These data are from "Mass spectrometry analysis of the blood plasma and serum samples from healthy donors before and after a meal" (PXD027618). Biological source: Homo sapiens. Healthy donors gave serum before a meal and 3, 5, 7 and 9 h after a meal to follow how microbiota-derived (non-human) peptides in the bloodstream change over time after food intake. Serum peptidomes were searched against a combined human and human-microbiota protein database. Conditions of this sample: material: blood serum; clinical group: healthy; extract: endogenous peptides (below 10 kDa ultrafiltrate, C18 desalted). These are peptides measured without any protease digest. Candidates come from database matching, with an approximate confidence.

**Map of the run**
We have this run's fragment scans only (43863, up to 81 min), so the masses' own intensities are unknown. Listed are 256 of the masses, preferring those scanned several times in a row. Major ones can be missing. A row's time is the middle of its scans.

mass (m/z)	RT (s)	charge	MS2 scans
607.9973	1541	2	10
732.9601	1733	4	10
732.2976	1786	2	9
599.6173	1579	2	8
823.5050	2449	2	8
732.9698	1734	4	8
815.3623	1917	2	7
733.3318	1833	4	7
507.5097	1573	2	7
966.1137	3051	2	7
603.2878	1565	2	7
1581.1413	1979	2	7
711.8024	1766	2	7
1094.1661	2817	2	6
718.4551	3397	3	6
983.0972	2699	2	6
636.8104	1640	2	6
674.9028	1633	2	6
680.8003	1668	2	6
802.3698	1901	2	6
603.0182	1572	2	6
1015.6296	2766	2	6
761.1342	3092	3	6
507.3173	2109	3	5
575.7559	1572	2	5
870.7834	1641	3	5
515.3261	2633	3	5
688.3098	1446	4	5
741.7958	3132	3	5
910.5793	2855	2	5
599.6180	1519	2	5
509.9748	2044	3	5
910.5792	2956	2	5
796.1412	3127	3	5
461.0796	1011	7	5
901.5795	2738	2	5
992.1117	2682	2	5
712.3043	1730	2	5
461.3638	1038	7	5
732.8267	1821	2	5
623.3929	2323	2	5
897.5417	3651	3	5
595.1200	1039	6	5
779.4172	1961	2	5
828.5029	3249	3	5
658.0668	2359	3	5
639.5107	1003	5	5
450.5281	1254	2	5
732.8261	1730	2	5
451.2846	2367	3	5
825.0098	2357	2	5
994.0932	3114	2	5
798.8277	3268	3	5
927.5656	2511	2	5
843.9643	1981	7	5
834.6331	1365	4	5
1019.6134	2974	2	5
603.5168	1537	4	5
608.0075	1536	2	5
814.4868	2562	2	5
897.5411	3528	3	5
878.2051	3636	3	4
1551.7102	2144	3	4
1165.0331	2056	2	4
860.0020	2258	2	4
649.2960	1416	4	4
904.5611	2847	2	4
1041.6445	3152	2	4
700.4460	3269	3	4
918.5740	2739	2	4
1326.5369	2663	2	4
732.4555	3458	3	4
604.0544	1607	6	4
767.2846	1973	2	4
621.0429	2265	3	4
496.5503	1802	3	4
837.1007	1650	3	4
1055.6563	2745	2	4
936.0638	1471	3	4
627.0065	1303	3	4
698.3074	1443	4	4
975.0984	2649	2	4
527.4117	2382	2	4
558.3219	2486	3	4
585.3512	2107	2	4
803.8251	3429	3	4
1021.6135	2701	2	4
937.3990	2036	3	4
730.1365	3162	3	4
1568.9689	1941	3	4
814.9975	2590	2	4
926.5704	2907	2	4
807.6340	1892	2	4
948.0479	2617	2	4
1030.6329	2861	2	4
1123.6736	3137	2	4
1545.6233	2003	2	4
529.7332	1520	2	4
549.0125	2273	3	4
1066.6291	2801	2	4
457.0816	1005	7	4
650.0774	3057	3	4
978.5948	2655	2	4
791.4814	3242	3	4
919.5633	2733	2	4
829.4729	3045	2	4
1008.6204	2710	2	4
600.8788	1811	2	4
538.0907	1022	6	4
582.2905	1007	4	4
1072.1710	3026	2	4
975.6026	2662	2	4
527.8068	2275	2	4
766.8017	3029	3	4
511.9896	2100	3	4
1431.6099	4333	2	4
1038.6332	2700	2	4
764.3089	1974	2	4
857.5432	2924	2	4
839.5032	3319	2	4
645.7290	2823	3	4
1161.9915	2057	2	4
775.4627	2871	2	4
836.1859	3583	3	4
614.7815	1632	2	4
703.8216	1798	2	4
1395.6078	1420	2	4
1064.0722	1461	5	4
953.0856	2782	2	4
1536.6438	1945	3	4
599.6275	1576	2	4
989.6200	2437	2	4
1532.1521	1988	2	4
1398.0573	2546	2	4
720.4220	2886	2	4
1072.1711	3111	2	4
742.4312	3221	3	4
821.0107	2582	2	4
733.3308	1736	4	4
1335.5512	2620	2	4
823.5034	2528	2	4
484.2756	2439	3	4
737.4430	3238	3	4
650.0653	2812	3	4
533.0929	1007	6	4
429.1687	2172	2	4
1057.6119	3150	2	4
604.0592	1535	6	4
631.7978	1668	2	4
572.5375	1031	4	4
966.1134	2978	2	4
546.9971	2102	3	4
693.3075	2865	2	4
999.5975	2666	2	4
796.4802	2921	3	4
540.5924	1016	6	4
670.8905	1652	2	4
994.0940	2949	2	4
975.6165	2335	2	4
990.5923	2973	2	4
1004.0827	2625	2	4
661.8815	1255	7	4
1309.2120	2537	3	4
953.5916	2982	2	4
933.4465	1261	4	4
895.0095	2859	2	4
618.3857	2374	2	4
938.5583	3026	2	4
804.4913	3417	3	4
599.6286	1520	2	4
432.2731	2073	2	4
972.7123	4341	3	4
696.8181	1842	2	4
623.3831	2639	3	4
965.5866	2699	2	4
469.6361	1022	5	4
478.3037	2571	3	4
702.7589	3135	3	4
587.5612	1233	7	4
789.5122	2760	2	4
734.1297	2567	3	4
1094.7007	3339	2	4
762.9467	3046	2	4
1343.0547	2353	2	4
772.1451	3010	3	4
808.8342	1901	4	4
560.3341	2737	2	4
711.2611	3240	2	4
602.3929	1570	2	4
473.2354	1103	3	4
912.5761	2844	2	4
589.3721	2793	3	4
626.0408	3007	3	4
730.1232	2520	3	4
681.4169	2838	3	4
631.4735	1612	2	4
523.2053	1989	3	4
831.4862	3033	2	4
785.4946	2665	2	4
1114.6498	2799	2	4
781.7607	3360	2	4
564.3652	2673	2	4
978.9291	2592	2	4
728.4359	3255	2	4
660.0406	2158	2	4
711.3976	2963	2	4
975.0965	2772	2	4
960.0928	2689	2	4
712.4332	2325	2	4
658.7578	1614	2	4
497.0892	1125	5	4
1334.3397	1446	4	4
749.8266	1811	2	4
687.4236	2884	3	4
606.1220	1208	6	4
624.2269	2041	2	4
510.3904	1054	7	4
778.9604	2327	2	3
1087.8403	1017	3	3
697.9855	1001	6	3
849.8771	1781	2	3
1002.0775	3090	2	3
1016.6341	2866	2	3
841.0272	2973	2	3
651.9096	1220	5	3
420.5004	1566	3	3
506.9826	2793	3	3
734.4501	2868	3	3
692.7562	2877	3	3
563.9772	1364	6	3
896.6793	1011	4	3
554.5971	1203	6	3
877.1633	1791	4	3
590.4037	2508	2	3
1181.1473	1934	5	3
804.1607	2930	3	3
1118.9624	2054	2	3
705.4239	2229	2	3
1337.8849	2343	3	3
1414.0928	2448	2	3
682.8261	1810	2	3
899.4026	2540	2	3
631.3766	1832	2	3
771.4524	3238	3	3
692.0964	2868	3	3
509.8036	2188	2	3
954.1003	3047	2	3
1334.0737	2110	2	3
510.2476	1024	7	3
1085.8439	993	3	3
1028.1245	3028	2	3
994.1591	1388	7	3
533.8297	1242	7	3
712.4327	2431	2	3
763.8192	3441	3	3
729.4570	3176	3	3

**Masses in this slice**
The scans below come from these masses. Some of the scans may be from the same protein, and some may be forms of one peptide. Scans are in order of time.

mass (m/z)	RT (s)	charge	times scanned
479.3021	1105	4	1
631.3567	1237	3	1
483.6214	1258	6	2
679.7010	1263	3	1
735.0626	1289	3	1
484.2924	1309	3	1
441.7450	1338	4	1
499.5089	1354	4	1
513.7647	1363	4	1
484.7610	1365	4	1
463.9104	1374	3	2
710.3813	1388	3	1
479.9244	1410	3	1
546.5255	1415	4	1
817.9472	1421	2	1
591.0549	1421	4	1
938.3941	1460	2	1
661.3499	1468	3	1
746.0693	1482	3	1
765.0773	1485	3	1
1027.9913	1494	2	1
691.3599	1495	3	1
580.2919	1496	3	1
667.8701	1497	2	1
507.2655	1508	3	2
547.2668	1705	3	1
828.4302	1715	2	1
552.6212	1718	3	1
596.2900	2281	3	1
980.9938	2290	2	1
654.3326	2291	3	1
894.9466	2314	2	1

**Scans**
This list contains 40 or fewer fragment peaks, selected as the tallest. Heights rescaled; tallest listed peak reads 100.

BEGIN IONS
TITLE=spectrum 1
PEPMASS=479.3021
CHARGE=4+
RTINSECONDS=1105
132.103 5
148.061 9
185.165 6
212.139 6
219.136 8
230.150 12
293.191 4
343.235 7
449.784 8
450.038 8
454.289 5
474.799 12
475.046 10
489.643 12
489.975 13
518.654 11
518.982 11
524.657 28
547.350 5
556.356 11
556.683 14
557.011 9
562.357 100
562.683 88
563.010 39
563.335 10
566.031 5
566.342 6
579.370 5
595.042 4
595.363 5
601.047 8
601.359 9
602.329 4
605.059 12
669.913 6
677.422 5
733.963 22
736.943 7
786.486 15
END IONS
Potential peptides:
- TKIVSVERREKIKKSL - 0.90
Explained peaks:
132.103,y1
212.139,b2-H2O
219.136,y2
230.150,b2
343.235,b3
474.799,precursor-H2O⁴⁺
475.046,precursor-NH3⁴⁺
524.657,y13³⁺
562.357,y14³⁺
566.031,b14³⁺
579.370,y9²⁺
595.042,b15³⁺
605.059,y15³⁺
736.943,y12²⁺
786.486,y13²⁺

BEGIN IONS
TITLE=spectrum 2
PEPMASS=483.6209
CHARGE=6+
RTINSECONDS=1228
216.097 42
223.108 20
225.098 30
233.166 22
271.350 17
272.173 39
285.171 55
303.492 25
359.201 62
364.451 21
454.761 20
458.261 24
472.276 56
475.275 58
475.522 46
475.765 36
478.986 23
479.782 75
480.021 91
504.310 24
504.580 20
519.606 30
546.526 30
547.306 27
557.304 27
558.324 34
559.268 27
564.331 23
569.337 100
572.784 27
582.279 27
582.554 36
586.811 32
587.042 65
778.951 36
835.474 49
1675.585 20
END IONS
Potential peptides: unassigned

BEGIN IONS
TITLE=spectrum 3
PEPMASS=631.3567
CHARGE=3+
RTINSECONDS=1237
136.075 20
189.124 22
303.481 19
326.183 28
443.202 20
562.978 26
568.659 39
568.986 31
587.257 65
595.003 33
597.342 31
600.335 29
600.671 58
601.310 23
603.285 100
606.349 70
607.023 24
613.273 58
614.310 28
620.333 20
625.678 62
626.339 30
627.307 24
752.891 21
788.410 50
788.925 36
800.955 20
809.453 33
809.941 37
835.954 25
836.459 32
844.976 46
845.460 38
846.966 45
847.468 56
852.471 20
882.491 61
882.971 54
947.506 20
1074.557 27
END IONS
Potential peptides:
- KAFSRQNIEKKMNKLG - 0.90
Explained peaks:
189.124,y2
625.678,precursor-NH3³⁺
788.410,b13²⁺
846.966,y14²⁺
847.468,y14²⁺+i
852.471,b14²⁺
882.491,y15²⁺
1074.557,b9

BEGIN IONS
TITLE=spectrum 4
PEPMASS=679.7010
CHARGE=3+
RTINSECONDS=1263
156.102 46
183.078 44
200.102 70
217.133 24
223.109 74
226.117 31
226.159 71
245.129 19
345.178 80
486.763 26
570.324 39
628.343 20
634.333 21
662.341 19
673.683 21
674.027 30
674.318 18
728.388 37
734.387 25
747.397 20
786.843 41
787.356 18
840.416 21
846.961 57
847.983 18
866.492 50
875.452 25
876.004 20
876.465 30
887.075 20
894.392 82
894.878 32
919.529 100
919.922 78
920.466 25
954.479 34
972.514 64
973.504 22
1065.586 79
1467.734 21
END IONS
Potential peptides:
- AQSGPVRSGPKPFSAPKPQT - 0.90
Explained peaks:
183.078,b2-NH3
200.102,b2
345.178,y3
486.763,y9²⁺
570.324,y5
628.343,int. PKPFSA
674.027,precursor-NH3³⁺
728.388,y7
734.387,b15²⁺
840.416,b9
846.961,b17²⁺
875.452,y8
920.466,b10-NH3
972.514,y9
1065.586,b11

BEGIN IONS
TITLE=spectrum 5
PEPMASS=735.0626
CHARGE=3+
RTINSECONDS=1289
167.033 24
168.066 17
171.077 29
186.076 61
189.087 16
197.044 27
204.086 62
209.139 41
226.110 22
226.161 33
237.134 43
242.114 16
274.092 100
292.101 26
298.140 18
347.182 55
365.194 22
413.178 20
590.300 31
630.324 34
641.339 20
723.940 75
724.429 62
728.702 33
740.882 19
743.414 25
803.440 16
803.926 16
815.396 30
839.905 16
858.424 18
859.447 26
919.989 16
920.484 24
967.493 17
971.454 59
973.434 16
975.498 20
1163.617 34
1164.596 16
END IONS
Potential peptides:
- HVQPQPQPKPQVQLHVQSQ - 0.90
Explained peaks:
209.139,a2
237.134,b2
347.182,b3-H2O
365.194,b3
590.300,b5
803.440,b14²⁺
815.396,b7
919.989,y16²⁺
920.484,y8-H2O
975.498,y17-NH3²⁺
1163.617,y10

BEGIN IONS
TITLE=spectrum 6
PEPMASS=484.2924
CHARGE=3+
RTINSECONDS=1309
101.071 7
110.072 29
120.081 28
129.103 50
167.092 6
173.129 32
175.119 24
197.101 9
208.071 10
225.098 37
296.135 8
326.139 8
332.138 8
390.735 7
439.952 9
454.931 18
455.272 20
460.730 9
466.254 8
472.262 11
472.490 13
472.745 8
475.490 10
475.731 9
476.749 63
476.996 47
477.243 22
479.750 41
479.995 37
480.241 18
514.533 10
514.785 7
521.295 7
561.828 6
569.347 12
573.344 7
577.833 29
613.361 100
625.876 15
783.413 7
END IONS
Potential peptides:
- SLKKVDSLKKAFS - 0.90
Explained peaks:
120.081,imm F
173.129,a2
390.735,y7²⁺
561.828,y10²⁺
625.876,y11²⁺

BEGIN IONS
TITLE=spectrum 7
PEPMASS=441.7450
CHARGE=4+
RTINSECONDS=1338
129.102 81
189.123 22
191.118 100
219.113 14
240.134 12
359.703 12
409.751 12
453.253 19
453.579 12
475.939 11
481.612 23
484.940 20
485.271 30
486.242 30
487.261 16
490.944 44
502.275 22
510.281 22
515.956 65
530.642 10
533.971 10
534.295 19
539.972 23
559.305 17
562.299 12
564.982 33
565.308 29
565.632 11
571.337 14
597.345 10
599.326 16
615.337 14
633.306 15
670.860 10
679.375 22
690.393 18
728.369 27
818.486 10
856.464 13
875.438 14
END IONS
Potential peptides:
- AFSRQNIEKKMNKLG - 0.90
Explained peaks:
189.123,y2
191.118,a2
219.113,b2
409.751,y7²⁺
485.271,int. NIEK
486.242,int. SRQN
515.956,y13³⁺
562.299,y5
564.982,y14³⁺
690.393,y6
818.486,y7

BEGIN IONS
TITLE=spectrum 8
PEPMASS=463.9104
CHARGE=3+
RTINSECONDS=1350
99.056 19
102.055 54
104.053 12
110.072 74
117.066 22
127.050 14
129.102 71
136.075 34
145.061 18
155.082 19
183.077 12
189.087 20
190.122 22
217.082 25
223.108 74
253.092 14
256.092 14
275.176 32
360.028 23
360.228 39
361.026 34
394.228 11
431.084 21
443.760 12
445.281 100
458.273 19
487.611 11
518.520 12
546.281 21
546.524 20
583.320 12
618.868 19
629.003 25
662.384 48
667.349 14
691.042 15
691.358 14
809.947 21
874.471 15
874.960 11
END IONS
Potential peptides:
- GSEMVVAGKLQDR - 0.90
Explained peaks:
102.055,imm E
104.053,imm M
117.066,a2
127.050,b2-H2O
145.061,b2
256.092,b3-H2O
394.228,y7²⁺
443.760,y8²⁺

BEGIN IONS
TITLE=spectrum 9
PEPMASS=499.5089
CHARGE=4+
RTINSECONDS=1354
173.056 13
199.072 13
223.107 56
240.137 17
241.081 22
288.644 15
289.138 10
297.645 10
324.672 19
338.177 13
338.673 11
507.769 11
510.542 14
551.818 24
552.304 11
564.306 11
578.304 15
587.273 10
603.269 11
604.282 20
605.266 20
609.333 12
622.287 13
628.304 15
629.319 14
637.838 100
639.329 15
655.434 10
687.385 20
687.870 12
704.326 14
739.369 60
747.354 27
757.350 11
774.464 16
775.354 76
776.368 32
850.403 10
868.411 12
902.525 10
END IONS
Potential peptides:
- QKDSYVGDEAQSKRGILT - 0.90
Explained peaks:
240.137,b2-NH3
551.818,y10²⁺
604.282,b5-H2O
605.266,b5-NH3
609.333,y11²⁺
622.287,b5
629.319,y12-NH3²⁺
637.838,y12²⁺
687.385,y13²⁺
704.326,b6-NH3
902.525,y8

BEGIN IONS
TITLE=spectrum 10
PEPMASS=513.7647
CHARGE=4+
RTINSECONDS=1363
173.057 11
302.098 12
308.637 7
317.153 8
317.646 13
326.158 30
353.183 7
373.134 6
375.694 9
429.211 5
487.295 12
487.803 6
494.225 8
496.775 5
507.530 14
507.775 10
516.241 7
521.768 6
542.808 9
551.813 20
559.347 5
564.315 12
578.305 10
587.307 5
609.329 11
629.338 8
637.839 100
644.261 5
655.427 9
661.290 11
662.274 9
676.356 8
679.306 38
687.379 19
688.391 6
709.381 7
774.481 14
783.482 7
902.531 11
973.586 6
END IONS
Relative to scan 9, this peptide measures about 57.02 Da heavier. Shared peaks include scan 9's y8, y10²⁺, y11²⁺, y12²⁺ and y13²⁺. Moved by the same mass: that scan's b5 to 679.306 (b6 here).
Potential peptides:
- GQKDSYVGDEAQSKRGILT - 0.99
Explained peaks:
173.057,int. GD
302.098,int. GDE
373.134,int. GDEA
429.211,b4
487.295,y9²⁺
494.225,int. KDSY
516.241,b5
542.808,y10-H2O²⁺
551.813,y10²⁺
559.347,y5
609.329,y11²⁺
637.839,y12²⁺
661.290,b6-H2O
662.274,b6-NH3
679.306,b6
687.379,y13²⁺
774.481,y7
902.531,y8
973.586,y9

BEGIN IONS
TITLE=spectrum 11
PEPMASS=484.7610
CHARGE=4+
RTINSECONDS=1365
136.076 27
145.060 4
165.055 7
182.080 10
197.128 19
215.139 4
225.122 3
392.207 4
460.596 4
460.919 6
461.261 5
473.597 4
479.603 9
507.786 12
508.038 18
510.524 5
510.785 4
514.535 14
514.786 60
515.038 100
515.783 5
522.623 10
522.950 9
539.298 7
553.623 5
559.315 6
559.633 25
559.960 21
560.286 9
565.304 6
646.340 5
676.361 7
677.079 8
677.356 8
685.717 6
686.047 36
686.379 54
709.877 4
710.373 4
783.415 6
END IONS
Potential peptides:
- ELQEGARQKLHELQEK - 0.90
Explained peaks:
215.139,a2
225.122,b2-H2O
392.207,y6²⁺
460.596,y11³⁺
479.603,y12³⁺
522.623,y13³⁺
565.304,y14³⁺
646.340,y5
710.373,b12²⁺

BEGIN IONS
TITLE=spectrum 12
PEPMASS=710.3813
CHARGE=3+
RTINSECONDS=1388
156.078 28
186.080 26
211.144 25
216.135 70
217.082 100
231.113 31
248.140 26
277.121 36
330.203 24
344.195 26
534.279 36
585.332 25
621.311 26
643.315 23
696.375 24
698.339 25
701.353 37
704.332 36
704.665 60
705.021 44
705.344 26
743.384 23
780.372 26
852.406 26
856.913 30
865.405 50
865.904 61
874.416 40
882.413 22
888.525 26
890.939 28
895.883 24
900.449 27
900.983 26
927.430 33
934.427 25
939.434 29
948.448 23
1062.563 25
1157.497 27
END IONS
Potential peptides:
- SNHQKISSGKSSPFKVSPLT - 0.60
Explained peaks:
330.203,y3
534.279,b10²⁺
621.311,b12²⁺
743.384,b14²⁺
865.405,b8-NH3
888.525,y8
1062.563,y10

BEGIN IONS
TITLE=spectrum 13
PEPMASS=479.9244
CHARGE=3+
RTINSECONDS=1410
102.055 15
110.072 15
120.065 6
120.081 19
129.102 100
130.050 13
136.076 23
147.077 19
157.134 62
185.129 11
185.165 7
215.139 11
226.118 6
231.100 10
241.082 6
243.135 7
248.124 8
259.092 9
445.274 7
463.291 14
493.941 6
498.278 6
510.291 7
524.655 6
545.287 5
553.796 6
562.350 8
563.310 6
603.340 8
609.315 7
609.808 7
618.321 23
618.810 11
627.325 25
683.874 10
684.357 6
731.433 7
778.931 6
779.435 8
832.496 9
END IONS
Potential peptides:
- ALEEYTKKLNTQ - 0.99
Explained peaks:
102.055,imm E
130.050,y1-NH3
136.076,imm Y
147.077,y1
157.134,a2
185.129,b2
215.139,int. LE-CO
231.100,y2-NH3
241.082,int. EE-H2O
243.135,int. LE
248.124,y2
259.092,int. EE
498.278,y8²⁺
553.796,y9-H2O²⁺
603.340,y5
618.321,y10-H2O²⁺
618.810,y10-NH3²⁺
627.325,y10²⁺
683.874,y11²⁺
731.433,y6
832.496,y7

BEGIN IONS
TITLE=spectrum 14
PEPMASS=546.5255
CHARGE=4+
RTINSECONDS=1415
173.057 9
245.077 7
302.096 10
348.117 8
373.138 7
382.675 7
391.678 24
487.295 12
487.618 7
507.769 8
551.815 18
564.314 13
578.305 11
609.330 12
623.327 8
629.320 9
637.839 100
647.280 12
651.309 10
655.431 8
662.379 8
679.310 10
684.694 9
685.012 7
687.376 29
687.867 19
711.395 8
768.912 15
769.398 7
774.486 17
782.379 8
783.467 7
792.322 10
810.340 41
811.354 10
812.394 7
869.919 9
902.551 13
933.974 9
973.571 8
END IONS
Relative to scan 10, the neutral mass is about 131.04 Da heavier. Recurring here: scan 10's y7, y8, y9, y9²⁺, y10²⁺, y11²⁺, y12²⁺ and y13²⁺. Shifted by that mass: scan 10's b5 to 647.280 (b6 here), b6 to 810.340 (b7 here).
Potential peptides:
- MGQKDSYVGDEAQSKRGILT - 0.99
Explained peaks:
173.057,int. GD
245.077,int. DE
373.138,int. GDEA
487.295,y9²⁺
551.815,y10²⁺
609.330,y11²⁺
629.320,y12-NH3²⁺
637.839,y12²⁺
647.280,b6
684.694,y19³⁺
687.376,y13²⁺
768.912,y14²⁺
774.486,y7
792.322,b7-H2O
810.340,b7
869.919,y16²⁺
902.551,y8
933.974,y17²⁺
973.571,y9

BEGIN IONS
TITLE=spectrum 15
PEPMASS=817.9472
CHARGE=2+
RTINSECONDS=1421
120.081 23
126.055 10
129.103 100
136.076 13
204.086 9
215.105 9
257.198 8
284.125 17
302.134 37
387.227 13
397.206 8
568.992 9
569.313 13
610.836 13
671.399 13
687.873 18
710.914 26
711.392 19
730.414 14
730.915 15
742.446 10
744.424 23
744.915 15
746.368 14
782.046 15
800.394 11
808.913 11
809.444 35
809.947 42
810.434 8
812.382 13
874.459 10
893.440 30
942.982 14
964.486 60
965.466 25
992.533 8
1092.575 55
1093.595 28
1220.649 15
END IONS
Potential peptides:
- VDSLKKAFSRQNIE - 0.99
Explained peaks:
120.081,imm F
215.105,b2
257.198,int. KK
284.125,b3-H2O
302.134,b3
397.206,b4-H2O
610.836,y10²⁺
671.399,b6
687.873,b12²⁺
742.446,b7
744.424,b13²⁺
746.368,y6
809.444,precursor-NH3²⁺
809.947,precursor-NH3²⁺+i
893.440,y7
964.486,y8
1092.575,y9

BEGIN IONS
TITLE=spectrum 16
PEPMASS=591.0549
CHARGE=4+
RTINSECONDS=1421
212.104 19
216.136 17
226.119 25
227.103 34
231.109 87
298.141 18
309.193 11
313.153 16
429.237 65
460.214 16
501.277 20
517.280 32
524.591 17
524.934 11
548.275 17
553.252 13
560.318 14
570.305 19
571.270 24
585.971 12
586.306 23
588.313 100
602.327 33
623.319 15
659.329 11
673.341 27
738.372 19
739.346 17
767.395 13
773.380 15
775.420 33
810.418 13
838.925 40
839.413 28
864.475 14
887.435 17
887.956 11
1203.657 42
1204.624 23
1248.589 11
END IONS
Potential peptides:
- KFSPGAPGGSGSQPNQKLGHPEAL - 0.90
Explained peaks:
212.104,int. PN
226.119,int. QP
227.103,int. PE
298.141,int. PEA
313.153,int. SQP
429.237,y4
517.280,b5
548.275,y5-H2O
560.318,a6
570.305,b6-H2O
571.270,b13-NH3²⁺
588.313,b6
602.327,y11²⁺
623.319,y6
738.372,y14²⁺
773.380,y15-NH3²⁺
810.418,y16²⁺
838.925,y17²⁺
887.435,y18²⁺
1203.657,y11

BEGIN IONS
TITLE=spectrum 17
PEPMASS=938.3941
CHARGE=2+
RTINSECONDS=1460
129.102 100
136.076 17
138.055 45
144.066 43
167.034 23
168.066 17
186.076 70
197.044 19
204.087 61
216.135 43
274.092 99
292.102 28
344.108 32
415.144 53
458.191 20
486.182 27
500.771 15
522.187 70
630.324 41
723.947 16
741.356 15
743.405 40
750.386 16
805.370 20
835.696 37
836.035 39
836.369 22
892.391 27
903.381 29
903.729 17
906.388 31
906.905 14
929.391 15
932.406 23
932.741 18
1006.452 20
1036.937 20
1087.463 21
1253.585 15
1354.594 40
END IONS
Potential peptides:
- (+42.01)-GEDAAQAEKFQHP(+15.99)GSDM - 0.80
- (+42.01)-GEDAAQAEKFQHPGSDM(+15.99) - 0.10
These differ only in where the modification sits.
Explained peaks (best match):
344.108,b3
415.144,b4
458.191,a5
486.182,b5
522.187,y5
929.391,precursor-H2O²⁺
1354.594,b12

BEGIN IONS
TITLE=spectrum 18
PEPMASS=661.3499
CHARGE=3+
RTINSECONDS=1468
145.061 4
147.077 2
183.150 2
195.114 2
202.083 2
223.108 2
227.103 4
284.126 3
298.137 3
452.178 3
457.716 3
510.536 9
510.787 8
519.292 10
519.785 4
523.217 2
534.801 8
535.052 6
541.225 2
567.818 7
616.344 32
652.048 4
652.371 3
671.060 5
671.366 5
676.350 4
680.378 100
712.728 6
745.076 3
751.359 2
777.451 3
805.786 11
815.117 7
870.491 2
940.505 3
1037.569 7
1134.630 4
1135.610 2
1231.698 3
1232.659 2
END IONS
Potential peptides:
- EGGPEAPIPPPPQPREKVS - 0.90
Explained peaks:
284.126,int. GPE
452.178,b5-H2O
519.292,y9²⁺
523.217,b6-H2O
541.225,b6
567.818,y10²⁺
616.344,y11²⁺
751.359,b8
1037.569,y9
1134.630,y10
1231.698,y11

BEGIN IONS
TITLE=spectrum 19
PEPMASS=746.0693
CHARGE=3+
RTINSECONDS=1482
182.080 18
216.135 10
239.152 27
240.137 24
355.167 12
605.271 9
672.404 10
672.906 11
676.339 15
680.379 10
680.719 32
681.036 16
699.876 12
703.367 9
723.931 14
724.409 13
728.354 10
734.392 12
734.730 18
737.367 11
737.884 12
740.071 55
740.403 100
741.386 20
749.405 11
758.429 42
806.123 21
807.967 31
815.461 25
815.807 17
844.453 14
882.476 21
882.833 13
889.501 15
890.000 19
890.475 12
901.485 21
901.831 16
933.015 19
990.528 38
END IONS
Against scan 9, the neutral mass is about 241.18 Da heavier. Moved by the same mass, divided by the ion's charge: that scan's y10²⁺ to 672.404 (y12²⁺ here), y12²⁺ to 758.429 (y14²⁺ here), y13²⁺ to 807.967 (y15²⁺ here).
Potential peptides:
- QKDSYVGDEAQSKRGILTLK - 0.90
Explained peaks:
216.135,int. SK
239.152,b2-H2O
240.137,b2-NH3
355.167,b3-NH3
672.404,y12²⁺
672.906,y12²⁺+i
740.071,precursor-H2O³⁺
740.403,precursor-NH3³⁺
758.429,y14²⁺
807.967,y15²⁺
889.501,y16²⁺
890.000,y16²⁺+i
933.015,y17²⁺
990.528,y18²⁺

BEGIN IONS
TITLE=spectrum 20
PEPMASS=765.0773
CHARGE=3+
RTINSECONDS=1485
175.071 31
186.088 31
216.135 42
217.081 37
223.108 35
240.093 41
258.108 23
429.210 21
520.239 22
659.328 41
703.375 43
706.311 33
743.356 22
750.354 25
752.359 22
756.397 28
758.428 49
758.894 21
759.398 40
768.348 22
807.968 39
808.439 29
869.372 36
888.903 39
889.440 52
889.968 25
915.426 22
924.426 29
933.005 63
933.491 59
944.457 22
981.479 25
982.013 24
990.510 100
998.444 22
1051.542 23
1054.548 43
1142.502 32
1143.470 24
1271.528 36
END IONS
Against scan 19, the neutral mass is about 57.02 Da heavier. Recurring here: that scan's y14²⁺, y15²⁺, y17²⁺ and y18²⁺.
Potential peptides:
- GQKDSYVGDEAQSKRGILTLK - 0.90
Explained peaks:
186.088,b2
429.210,b4
758.428,y14²⁺
759.398,precursor-NH3³⁺
807.968,y15²⁺
933.005,y17²⁺
982.013,y18-NH3²⁺
990.510,y18²⁺

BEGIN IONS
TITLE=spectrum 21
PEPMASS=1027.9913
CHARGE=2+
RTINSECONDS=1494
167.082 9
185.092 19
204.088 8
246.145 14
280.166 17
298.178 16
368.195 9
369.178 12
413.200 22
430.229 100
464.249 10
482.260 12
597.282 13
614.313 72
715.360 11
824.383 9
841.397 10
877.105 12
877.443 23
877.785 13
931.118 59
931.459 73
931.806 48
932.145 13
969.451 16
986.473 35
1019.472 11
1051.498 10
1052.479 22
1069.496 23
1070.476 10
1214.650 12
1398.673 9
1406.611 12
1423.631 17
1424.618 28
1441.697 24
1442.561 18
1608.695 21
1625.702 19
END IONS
Potential peptides:
- QEKPSSPSPMPSSTPSPSLN - 0.90
Explained peaks:
167.082,int. PS-H2O
185.092,int. PS
246.145,y2
280.166,int. PSL-H2O
298.178,int. PSL
368.195,b3-H2O
369.178,b3-NH3
413.200,y4-NH3
430.229,y4
482.260,int. PSPSL
597.282,y6-NH3
614.313,y6
715.360,y7
824.383,b8-NH3
841.397,b8
969.451,y10-NH3
986.473,y10
1019.472,precursor-NH3²⁺
1051.498,b10-H2O
1052.479,b10-NH3
1069.496,b10
1398.673,y14
1423.631,b14-H2O
1424.618,b14-NH3
1608.695,b16-NH3

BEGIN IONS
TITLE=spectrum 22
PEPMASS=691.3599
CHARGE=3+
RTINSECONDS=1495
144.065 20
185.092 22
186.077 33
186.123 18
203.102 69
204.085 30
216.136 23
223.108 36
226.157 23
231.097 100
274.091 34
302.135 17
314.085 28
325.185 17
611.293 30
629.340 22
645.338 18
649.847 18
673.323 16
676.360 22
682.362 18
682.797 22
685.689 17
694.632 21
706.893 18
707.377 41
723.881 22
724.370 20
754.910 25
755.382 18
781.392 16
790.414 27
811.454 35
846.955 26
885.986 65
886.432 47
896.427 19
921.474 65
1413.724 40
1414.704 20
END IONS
Potential peptides:
- TEAPLNPKANREKMTQIM - 0.60
Explained peaks:
203.102,a2
231.097,b2
302.135,b3
325.185,int. PLN
685.689,precursor-NH3³⁺
723.881,y12²⁺

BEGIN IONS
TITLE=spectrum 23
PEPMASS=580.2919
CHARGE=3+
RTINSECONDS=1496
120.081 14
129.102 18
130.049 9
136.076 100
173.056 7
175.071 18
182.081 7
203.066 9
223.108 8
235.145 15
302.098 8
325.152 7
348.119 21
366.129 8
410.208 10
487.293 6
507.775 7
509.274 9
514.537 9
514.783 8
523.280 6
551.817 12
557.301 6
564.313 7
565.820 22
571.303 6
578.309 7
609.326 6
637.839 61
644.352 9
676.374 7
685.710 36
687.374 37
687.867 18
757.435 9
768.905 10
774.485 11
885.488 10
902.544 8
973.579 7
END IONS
Against scan 9, this peptide measures about 256.15 Da lighter. Shared peaks include scan 9's y8, y10²⁺, y11²⁺, y12²⁺ and y13²⁺. Moved by the same mass: scan 9's b5 to 366.129 (b3 here).
Potential peptides:
- DSYVGDEAQSKRGILT - 0.99
Explained peaks:
136.076,imm Y
173.056,int. GD
175.071,a2
203.066,b2
302.098,int. GDE
348.119,b3-H2O
366.129,b3
487.293,y9²⁺
551.817,y10²⁺
609.326,y11²⁺
637.839,y12²⁺
687.374,y13²⁺
768.905,y14²⁺
774.485,y7
902.544,y8
973.579,y9

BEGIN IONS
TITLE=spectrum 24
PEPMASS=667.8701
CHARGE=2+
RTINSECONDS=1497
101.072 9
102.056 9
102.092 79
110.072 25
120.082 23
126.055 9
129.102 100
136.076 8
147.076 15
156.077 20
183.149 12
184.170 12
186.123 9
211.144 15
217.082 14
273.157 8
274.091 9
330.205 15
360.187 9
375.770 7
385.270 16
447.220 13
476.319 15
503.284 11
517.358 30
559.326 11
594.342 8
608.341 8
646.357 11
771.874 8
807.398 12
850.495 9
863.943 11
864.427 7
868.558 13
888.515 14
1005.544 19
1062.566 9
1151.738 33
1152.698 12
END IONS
Potential peptides:
- SGKSSPFKVSPLT - 0.90
Explained peaks:
102.056,y1-H2O
120.082,imm F
273.157,b3
330.205,y3
360.187,b4
447.220,b5
608.341,b12²⁺
888.515,y8
1005.544,b10
1062.566,y10

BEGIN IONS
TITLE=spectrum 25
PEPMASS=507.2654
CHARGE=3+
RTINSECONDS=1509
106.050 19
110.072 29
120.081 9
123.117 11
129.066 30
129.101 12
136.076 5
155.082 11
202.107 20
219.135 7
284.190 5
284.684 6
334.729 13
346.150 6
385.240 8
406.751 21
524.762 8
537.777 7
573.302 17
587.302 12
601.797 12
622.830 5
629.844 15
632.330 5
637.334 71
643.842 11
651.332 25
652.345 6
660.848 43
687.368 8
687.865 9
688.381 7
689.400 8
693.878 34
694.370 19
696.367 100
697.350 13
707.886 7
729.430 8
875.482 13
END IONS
Potential peptides:
- GAAGSRMNFRPGVLS - 0.99
Explained peaks:
106.050,y1
120.081,imm F
129.066,b2
155.082,int. PG
219.135,y2
524.762,b10²⁺
601.797,b12²⁺
651.332,b13²⁺
660.848,y12²⁺
687.368,y13-H2O²⁺
687.865,y13-H2O²⁺+i
696.367,y13²⁺

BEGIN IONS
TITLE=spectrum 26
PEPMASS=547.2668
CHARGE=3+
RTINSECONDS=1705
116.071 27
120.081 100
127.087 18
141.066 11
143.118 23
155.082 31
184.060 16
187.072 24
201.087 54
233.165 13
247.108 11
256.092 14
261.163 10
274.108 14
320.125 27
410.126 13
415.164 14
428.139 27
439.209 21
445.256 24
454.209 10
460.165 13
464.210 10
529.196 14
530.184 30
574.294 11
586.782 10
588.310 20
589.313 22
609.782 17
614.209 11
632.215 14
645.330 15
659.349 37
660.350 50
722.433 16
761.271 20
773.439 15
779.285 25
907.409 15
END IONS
Potential peptides:
- GLPGPPDVPDHAAYHP - 0.60
Explained peaks:
116.071,y1
143.118,a2
454.209,y8²⁺
609.782,y11²⁺
907.409,y8

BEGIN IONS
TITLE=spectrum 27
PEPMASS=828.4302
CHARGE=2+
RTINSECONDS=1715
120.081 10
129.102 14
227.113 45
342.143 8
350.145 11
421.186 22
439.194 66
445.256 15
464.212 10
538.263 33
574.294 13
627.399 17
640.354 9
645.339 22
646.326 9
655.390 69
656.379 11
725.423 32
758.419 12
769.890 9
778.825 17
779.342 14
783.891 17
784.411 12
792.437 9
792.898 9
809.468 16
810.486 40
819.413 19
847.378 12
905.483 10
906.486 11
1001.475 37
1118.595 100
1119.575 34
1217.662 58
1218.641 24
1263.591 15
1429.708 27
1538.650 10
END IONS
Potential peptides:
- SRQLGLPGPPDVPDHA - 0.90
Explained peaks:
227.113,y2
342.143,y3
350.145,int. PDH
421.186,y4-H2O
439.194,y4
445.256,b9-NH3²⁺
464.212,int. PGPPD
538.263,y5
655.390,b6
783.891,b15²⁺
792.437,b8-NH3
809.468,b8
819.413,precursor-H2O²⁺
847.378,y8
1001.475,y10
1118.595,b11
1217.662,b12

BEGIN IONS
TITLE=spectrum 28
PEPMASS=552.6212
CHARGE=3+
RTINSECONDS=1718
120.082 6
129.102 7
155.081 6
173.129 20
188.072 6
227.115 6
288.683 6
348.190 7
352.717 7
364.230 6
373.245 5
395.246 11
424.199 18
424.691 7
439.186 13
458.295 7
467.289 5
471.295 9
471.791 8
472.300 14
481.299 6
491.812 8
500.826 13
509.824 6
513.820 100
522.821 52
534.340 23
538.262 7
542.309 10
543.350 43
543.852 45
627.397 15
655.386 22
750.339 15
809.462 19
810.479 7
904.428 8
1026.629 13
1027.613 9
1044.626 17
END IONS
The same neutral mass as scan 27, at another charge and at about the same time. The peaks in common include that scan's b6, b8, y2, y4 and y5.
Potential peptides:
- SRQLGLPGPPDVPDHA - 0.99
Explained peaks:
227.115,y2
424.199,y8²⁺
439.186,y4
538.262,y5
542.309,b5
627.397,a6
655.386,b6
750.339,y7
809.462,b8
904.428,y9

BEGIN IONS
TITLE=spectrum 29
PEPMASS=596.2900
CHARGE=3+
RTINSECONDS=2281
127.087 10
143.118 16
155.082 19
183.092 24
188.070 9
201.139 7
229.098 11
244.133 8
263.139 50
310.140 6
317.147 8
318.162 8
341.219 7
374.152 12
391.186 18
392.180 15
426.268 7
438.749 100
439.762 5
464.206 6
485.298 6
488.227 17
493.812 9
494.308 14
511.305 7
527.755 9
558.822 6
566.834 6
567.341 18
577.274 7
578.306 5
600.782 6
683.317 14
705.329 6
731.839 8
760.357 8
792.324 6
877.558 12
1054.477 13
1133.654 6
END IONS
Potential peptides:
- GLPGPPDVPDHAAYHPF - 0.90
Explained peaks:
143.118,a2
263.139,y2
310.140,int. PPD
577.274,y10²⁺
683.317,y12²⁺
705.329,y6
731.839,y13²⁺
760.357,y14²⁺
1054.477,y9

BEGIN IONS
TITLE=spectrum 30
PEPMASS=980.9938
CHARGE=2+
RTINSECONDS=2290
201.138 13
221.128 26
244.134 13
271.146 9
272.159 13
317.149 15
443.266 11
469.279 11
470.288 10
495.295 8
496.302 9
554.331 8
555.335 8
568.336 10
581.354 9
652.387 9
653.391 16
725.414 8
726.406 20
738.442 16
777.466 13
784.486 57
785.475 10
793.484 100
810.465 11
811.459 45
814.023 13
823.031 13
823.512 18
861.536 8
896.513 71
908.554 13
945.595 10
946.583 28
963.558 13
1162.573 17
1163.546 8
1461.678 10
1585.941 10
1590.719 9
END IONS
Potential peptides:
- SALVEGEIAEEAAEKATSR - 0.60
Explained peaks:
272.159,b3
1162.573,y11

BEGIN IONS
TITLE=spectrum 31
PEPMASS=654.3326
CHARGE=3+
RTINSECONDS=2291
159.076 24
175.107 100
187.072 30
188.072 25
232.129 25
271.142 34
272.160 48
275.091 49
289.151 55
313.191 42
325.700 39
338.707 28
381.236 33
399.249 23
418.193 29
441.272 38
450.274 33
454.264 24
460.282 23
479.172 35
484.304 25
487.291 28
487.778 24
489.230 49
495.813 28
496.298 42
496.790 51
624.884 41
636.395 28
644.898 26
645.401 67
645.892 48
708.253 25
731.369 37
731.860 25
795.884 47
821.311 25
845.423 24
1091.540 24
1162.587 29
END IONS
Potential peptides:
- SALVEGEIAEEAAEKATSR - 0.90
Explained peaks:
159.076,b2
272.160,b3
731.369,y14²⁺
795.884,y15²⁺
845.423,y16²⁺
1091.540,y10
1162.587,y11
Likely co-fragmented peptide: DSGEGDFLAEGGGV (2+), giving y2 175.107, y3 232.129, y4 289.151, y5 418.193, y6 489.230, b7 708.253

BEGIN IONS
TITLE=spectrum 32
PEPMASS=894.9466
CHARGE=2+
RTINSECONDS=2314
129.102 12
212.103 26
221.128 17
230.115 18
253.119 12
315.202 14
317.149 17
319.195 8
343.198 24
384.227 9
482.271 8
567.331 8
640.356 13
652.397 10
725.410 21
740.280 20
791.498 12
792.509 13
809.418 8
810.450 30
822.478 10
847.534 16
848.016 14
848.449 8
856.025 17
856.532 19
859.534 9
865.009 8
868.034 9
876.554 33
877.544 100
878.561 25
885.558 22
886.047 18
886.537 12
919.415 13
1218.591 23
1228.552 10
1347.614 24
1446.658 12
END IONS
Potential peptides:
- ASALVEGEIAEEAAEKAT - 0.90
Explained peaks:
212.103,b3-H2O
230.115,b3
315.202,a4
319.195,y3
343.198,b4
1218.591,y12
1347.614,y13

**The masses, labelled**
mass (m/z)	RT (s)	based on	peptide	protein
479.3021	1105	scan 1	TKIVSVERREKIKKSL	CAVIN2
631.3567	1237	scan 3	KAFSRQNIEKKMNKLG	CAVIN2
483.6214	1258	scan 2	not assigned	-
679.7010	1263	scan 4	AQSGPVRSGPKPFSAPKPQT	CAP1
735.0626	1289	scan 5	HVQPQPQPKPQVQLHVQSQ	ZYX
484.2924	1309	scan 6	SLKKVDSLKKAFS	CAVIN2
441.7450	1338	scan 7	AFSRQNIEKKMNKLG	CAVIN2
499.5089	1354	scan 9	QKDSYVGDEAQSKRGILT	ACTG1 (or a close relative)
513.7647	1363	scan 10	GQKDSYVGDEAQSKRGILT	ACTG1 (or a close relative)
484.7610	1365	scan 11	ELQEGARQKLHELQEK	APOA1
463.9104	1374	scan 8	GSEMVVAGKLQDR	ITIH4
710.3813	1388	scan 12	SNHQKISSGKSSPFKVSPLT (uncertain)	CAVIN2, if the peptide is right
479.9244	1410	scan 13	ALEEYTKKLNTQ	APOA1
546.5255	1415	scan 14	MGQKDSYVGDEAQSKRGILT	ACTG1 (or a close relative)
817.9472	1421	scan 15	VDSLKKAFSRQNIE	CAVIN2
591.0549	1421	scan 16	KFSPGAPGGSGSQPNQKLGHPEAL	ZYX
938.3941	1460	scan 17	(+42.01)-GEDAAQAEKFQHP(+15.99)GSDM (site uncertain)	CAVIN2
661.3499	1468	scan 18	EGGPEAPIPPPPQPREKVS	ZYX
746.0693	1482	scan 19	QKDSYVGDEAQSKRGILTLK	ACTG1 (or a close relative)
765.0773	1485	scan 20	GQKDSYVGDEAQSKRGILTLK	ACTG1 (or a close relative)
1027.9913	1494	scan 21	QEKPSSPSPMPSSTPSPSLN	CAVIN2
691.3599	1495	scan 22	TEAPLNPKANREKMTQIM (uncertain)	ACTG1 (or a close relative), if the peptide is right
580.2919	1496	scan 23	DSYVGDEAQSKRGILT	ACTG1 (or a close relative)
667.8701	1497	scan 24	SGKSSPFKVSPLT	CAVIN2
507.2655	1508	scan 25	GAAGSRMNFRPGVLS	ITIH4
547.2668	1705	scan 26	GLPGPPDVPDHAAYHP (uncertain)	ITIH4, if the peptide is right
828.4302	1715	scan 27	SRQLGLPGPPDVPDHA	ITIH4
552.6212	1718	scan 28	SRQLGLPGPPDVPDHA	ITIH4
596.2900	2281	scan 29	GLPGPPDVPDHAAYHPF	ITIH4
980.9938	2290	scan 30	SALVEGEIAEEAAEKATSR (uncertain)	CAVIN2, if the peptide is right
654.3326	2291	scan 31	SALVEGEIAEEAAEKATSR	CAVIN2
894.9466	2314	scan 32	ASALVEGEIAEEAAEKAT	CAVIN2

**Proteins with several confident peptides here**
- Scans 1, 3, 6, 7, 15, 17, 21, 24, 31 and 32: 10 peptides of Caveolae-associated protein 2 (CAVIN2, O95810). These scans cover residues 2-18, 20-39, 235-275, 284-296 and 343-362 of its 425 residues. Scans 12 and 30 may belong here too.
- Scans 5, 16 and 18: 3 peptides of Zyxin (ZYX, Q15942). These scans cover residues 124-142, 223-241 and 279-302 of its 572 residues.
- Scans 8, 25, 27, 28 and 29: 4 peptides of Inter-alpha-trypsin inhibitor heavy chain H4 (ITIH4, Q14624). These scans cover residues 488-500 and 652-687 of its 930 residues. Scan 26 may belong here too.
- Scans 9, 10, 14, 19, 20 and 23: 6 peptides of Actin, cytoplasmic 2 (ACTG1, P63261). These scans cover residues 47-68 of its 375 residues. Each could also come from a close relative. Scan 22 may belong here too.
- Scans 11 and 13: 2 peptides of Apolipoprotein A-I (APOA1, P02647). These scans cover residues 149-164 and 256-267 of its 267 residues.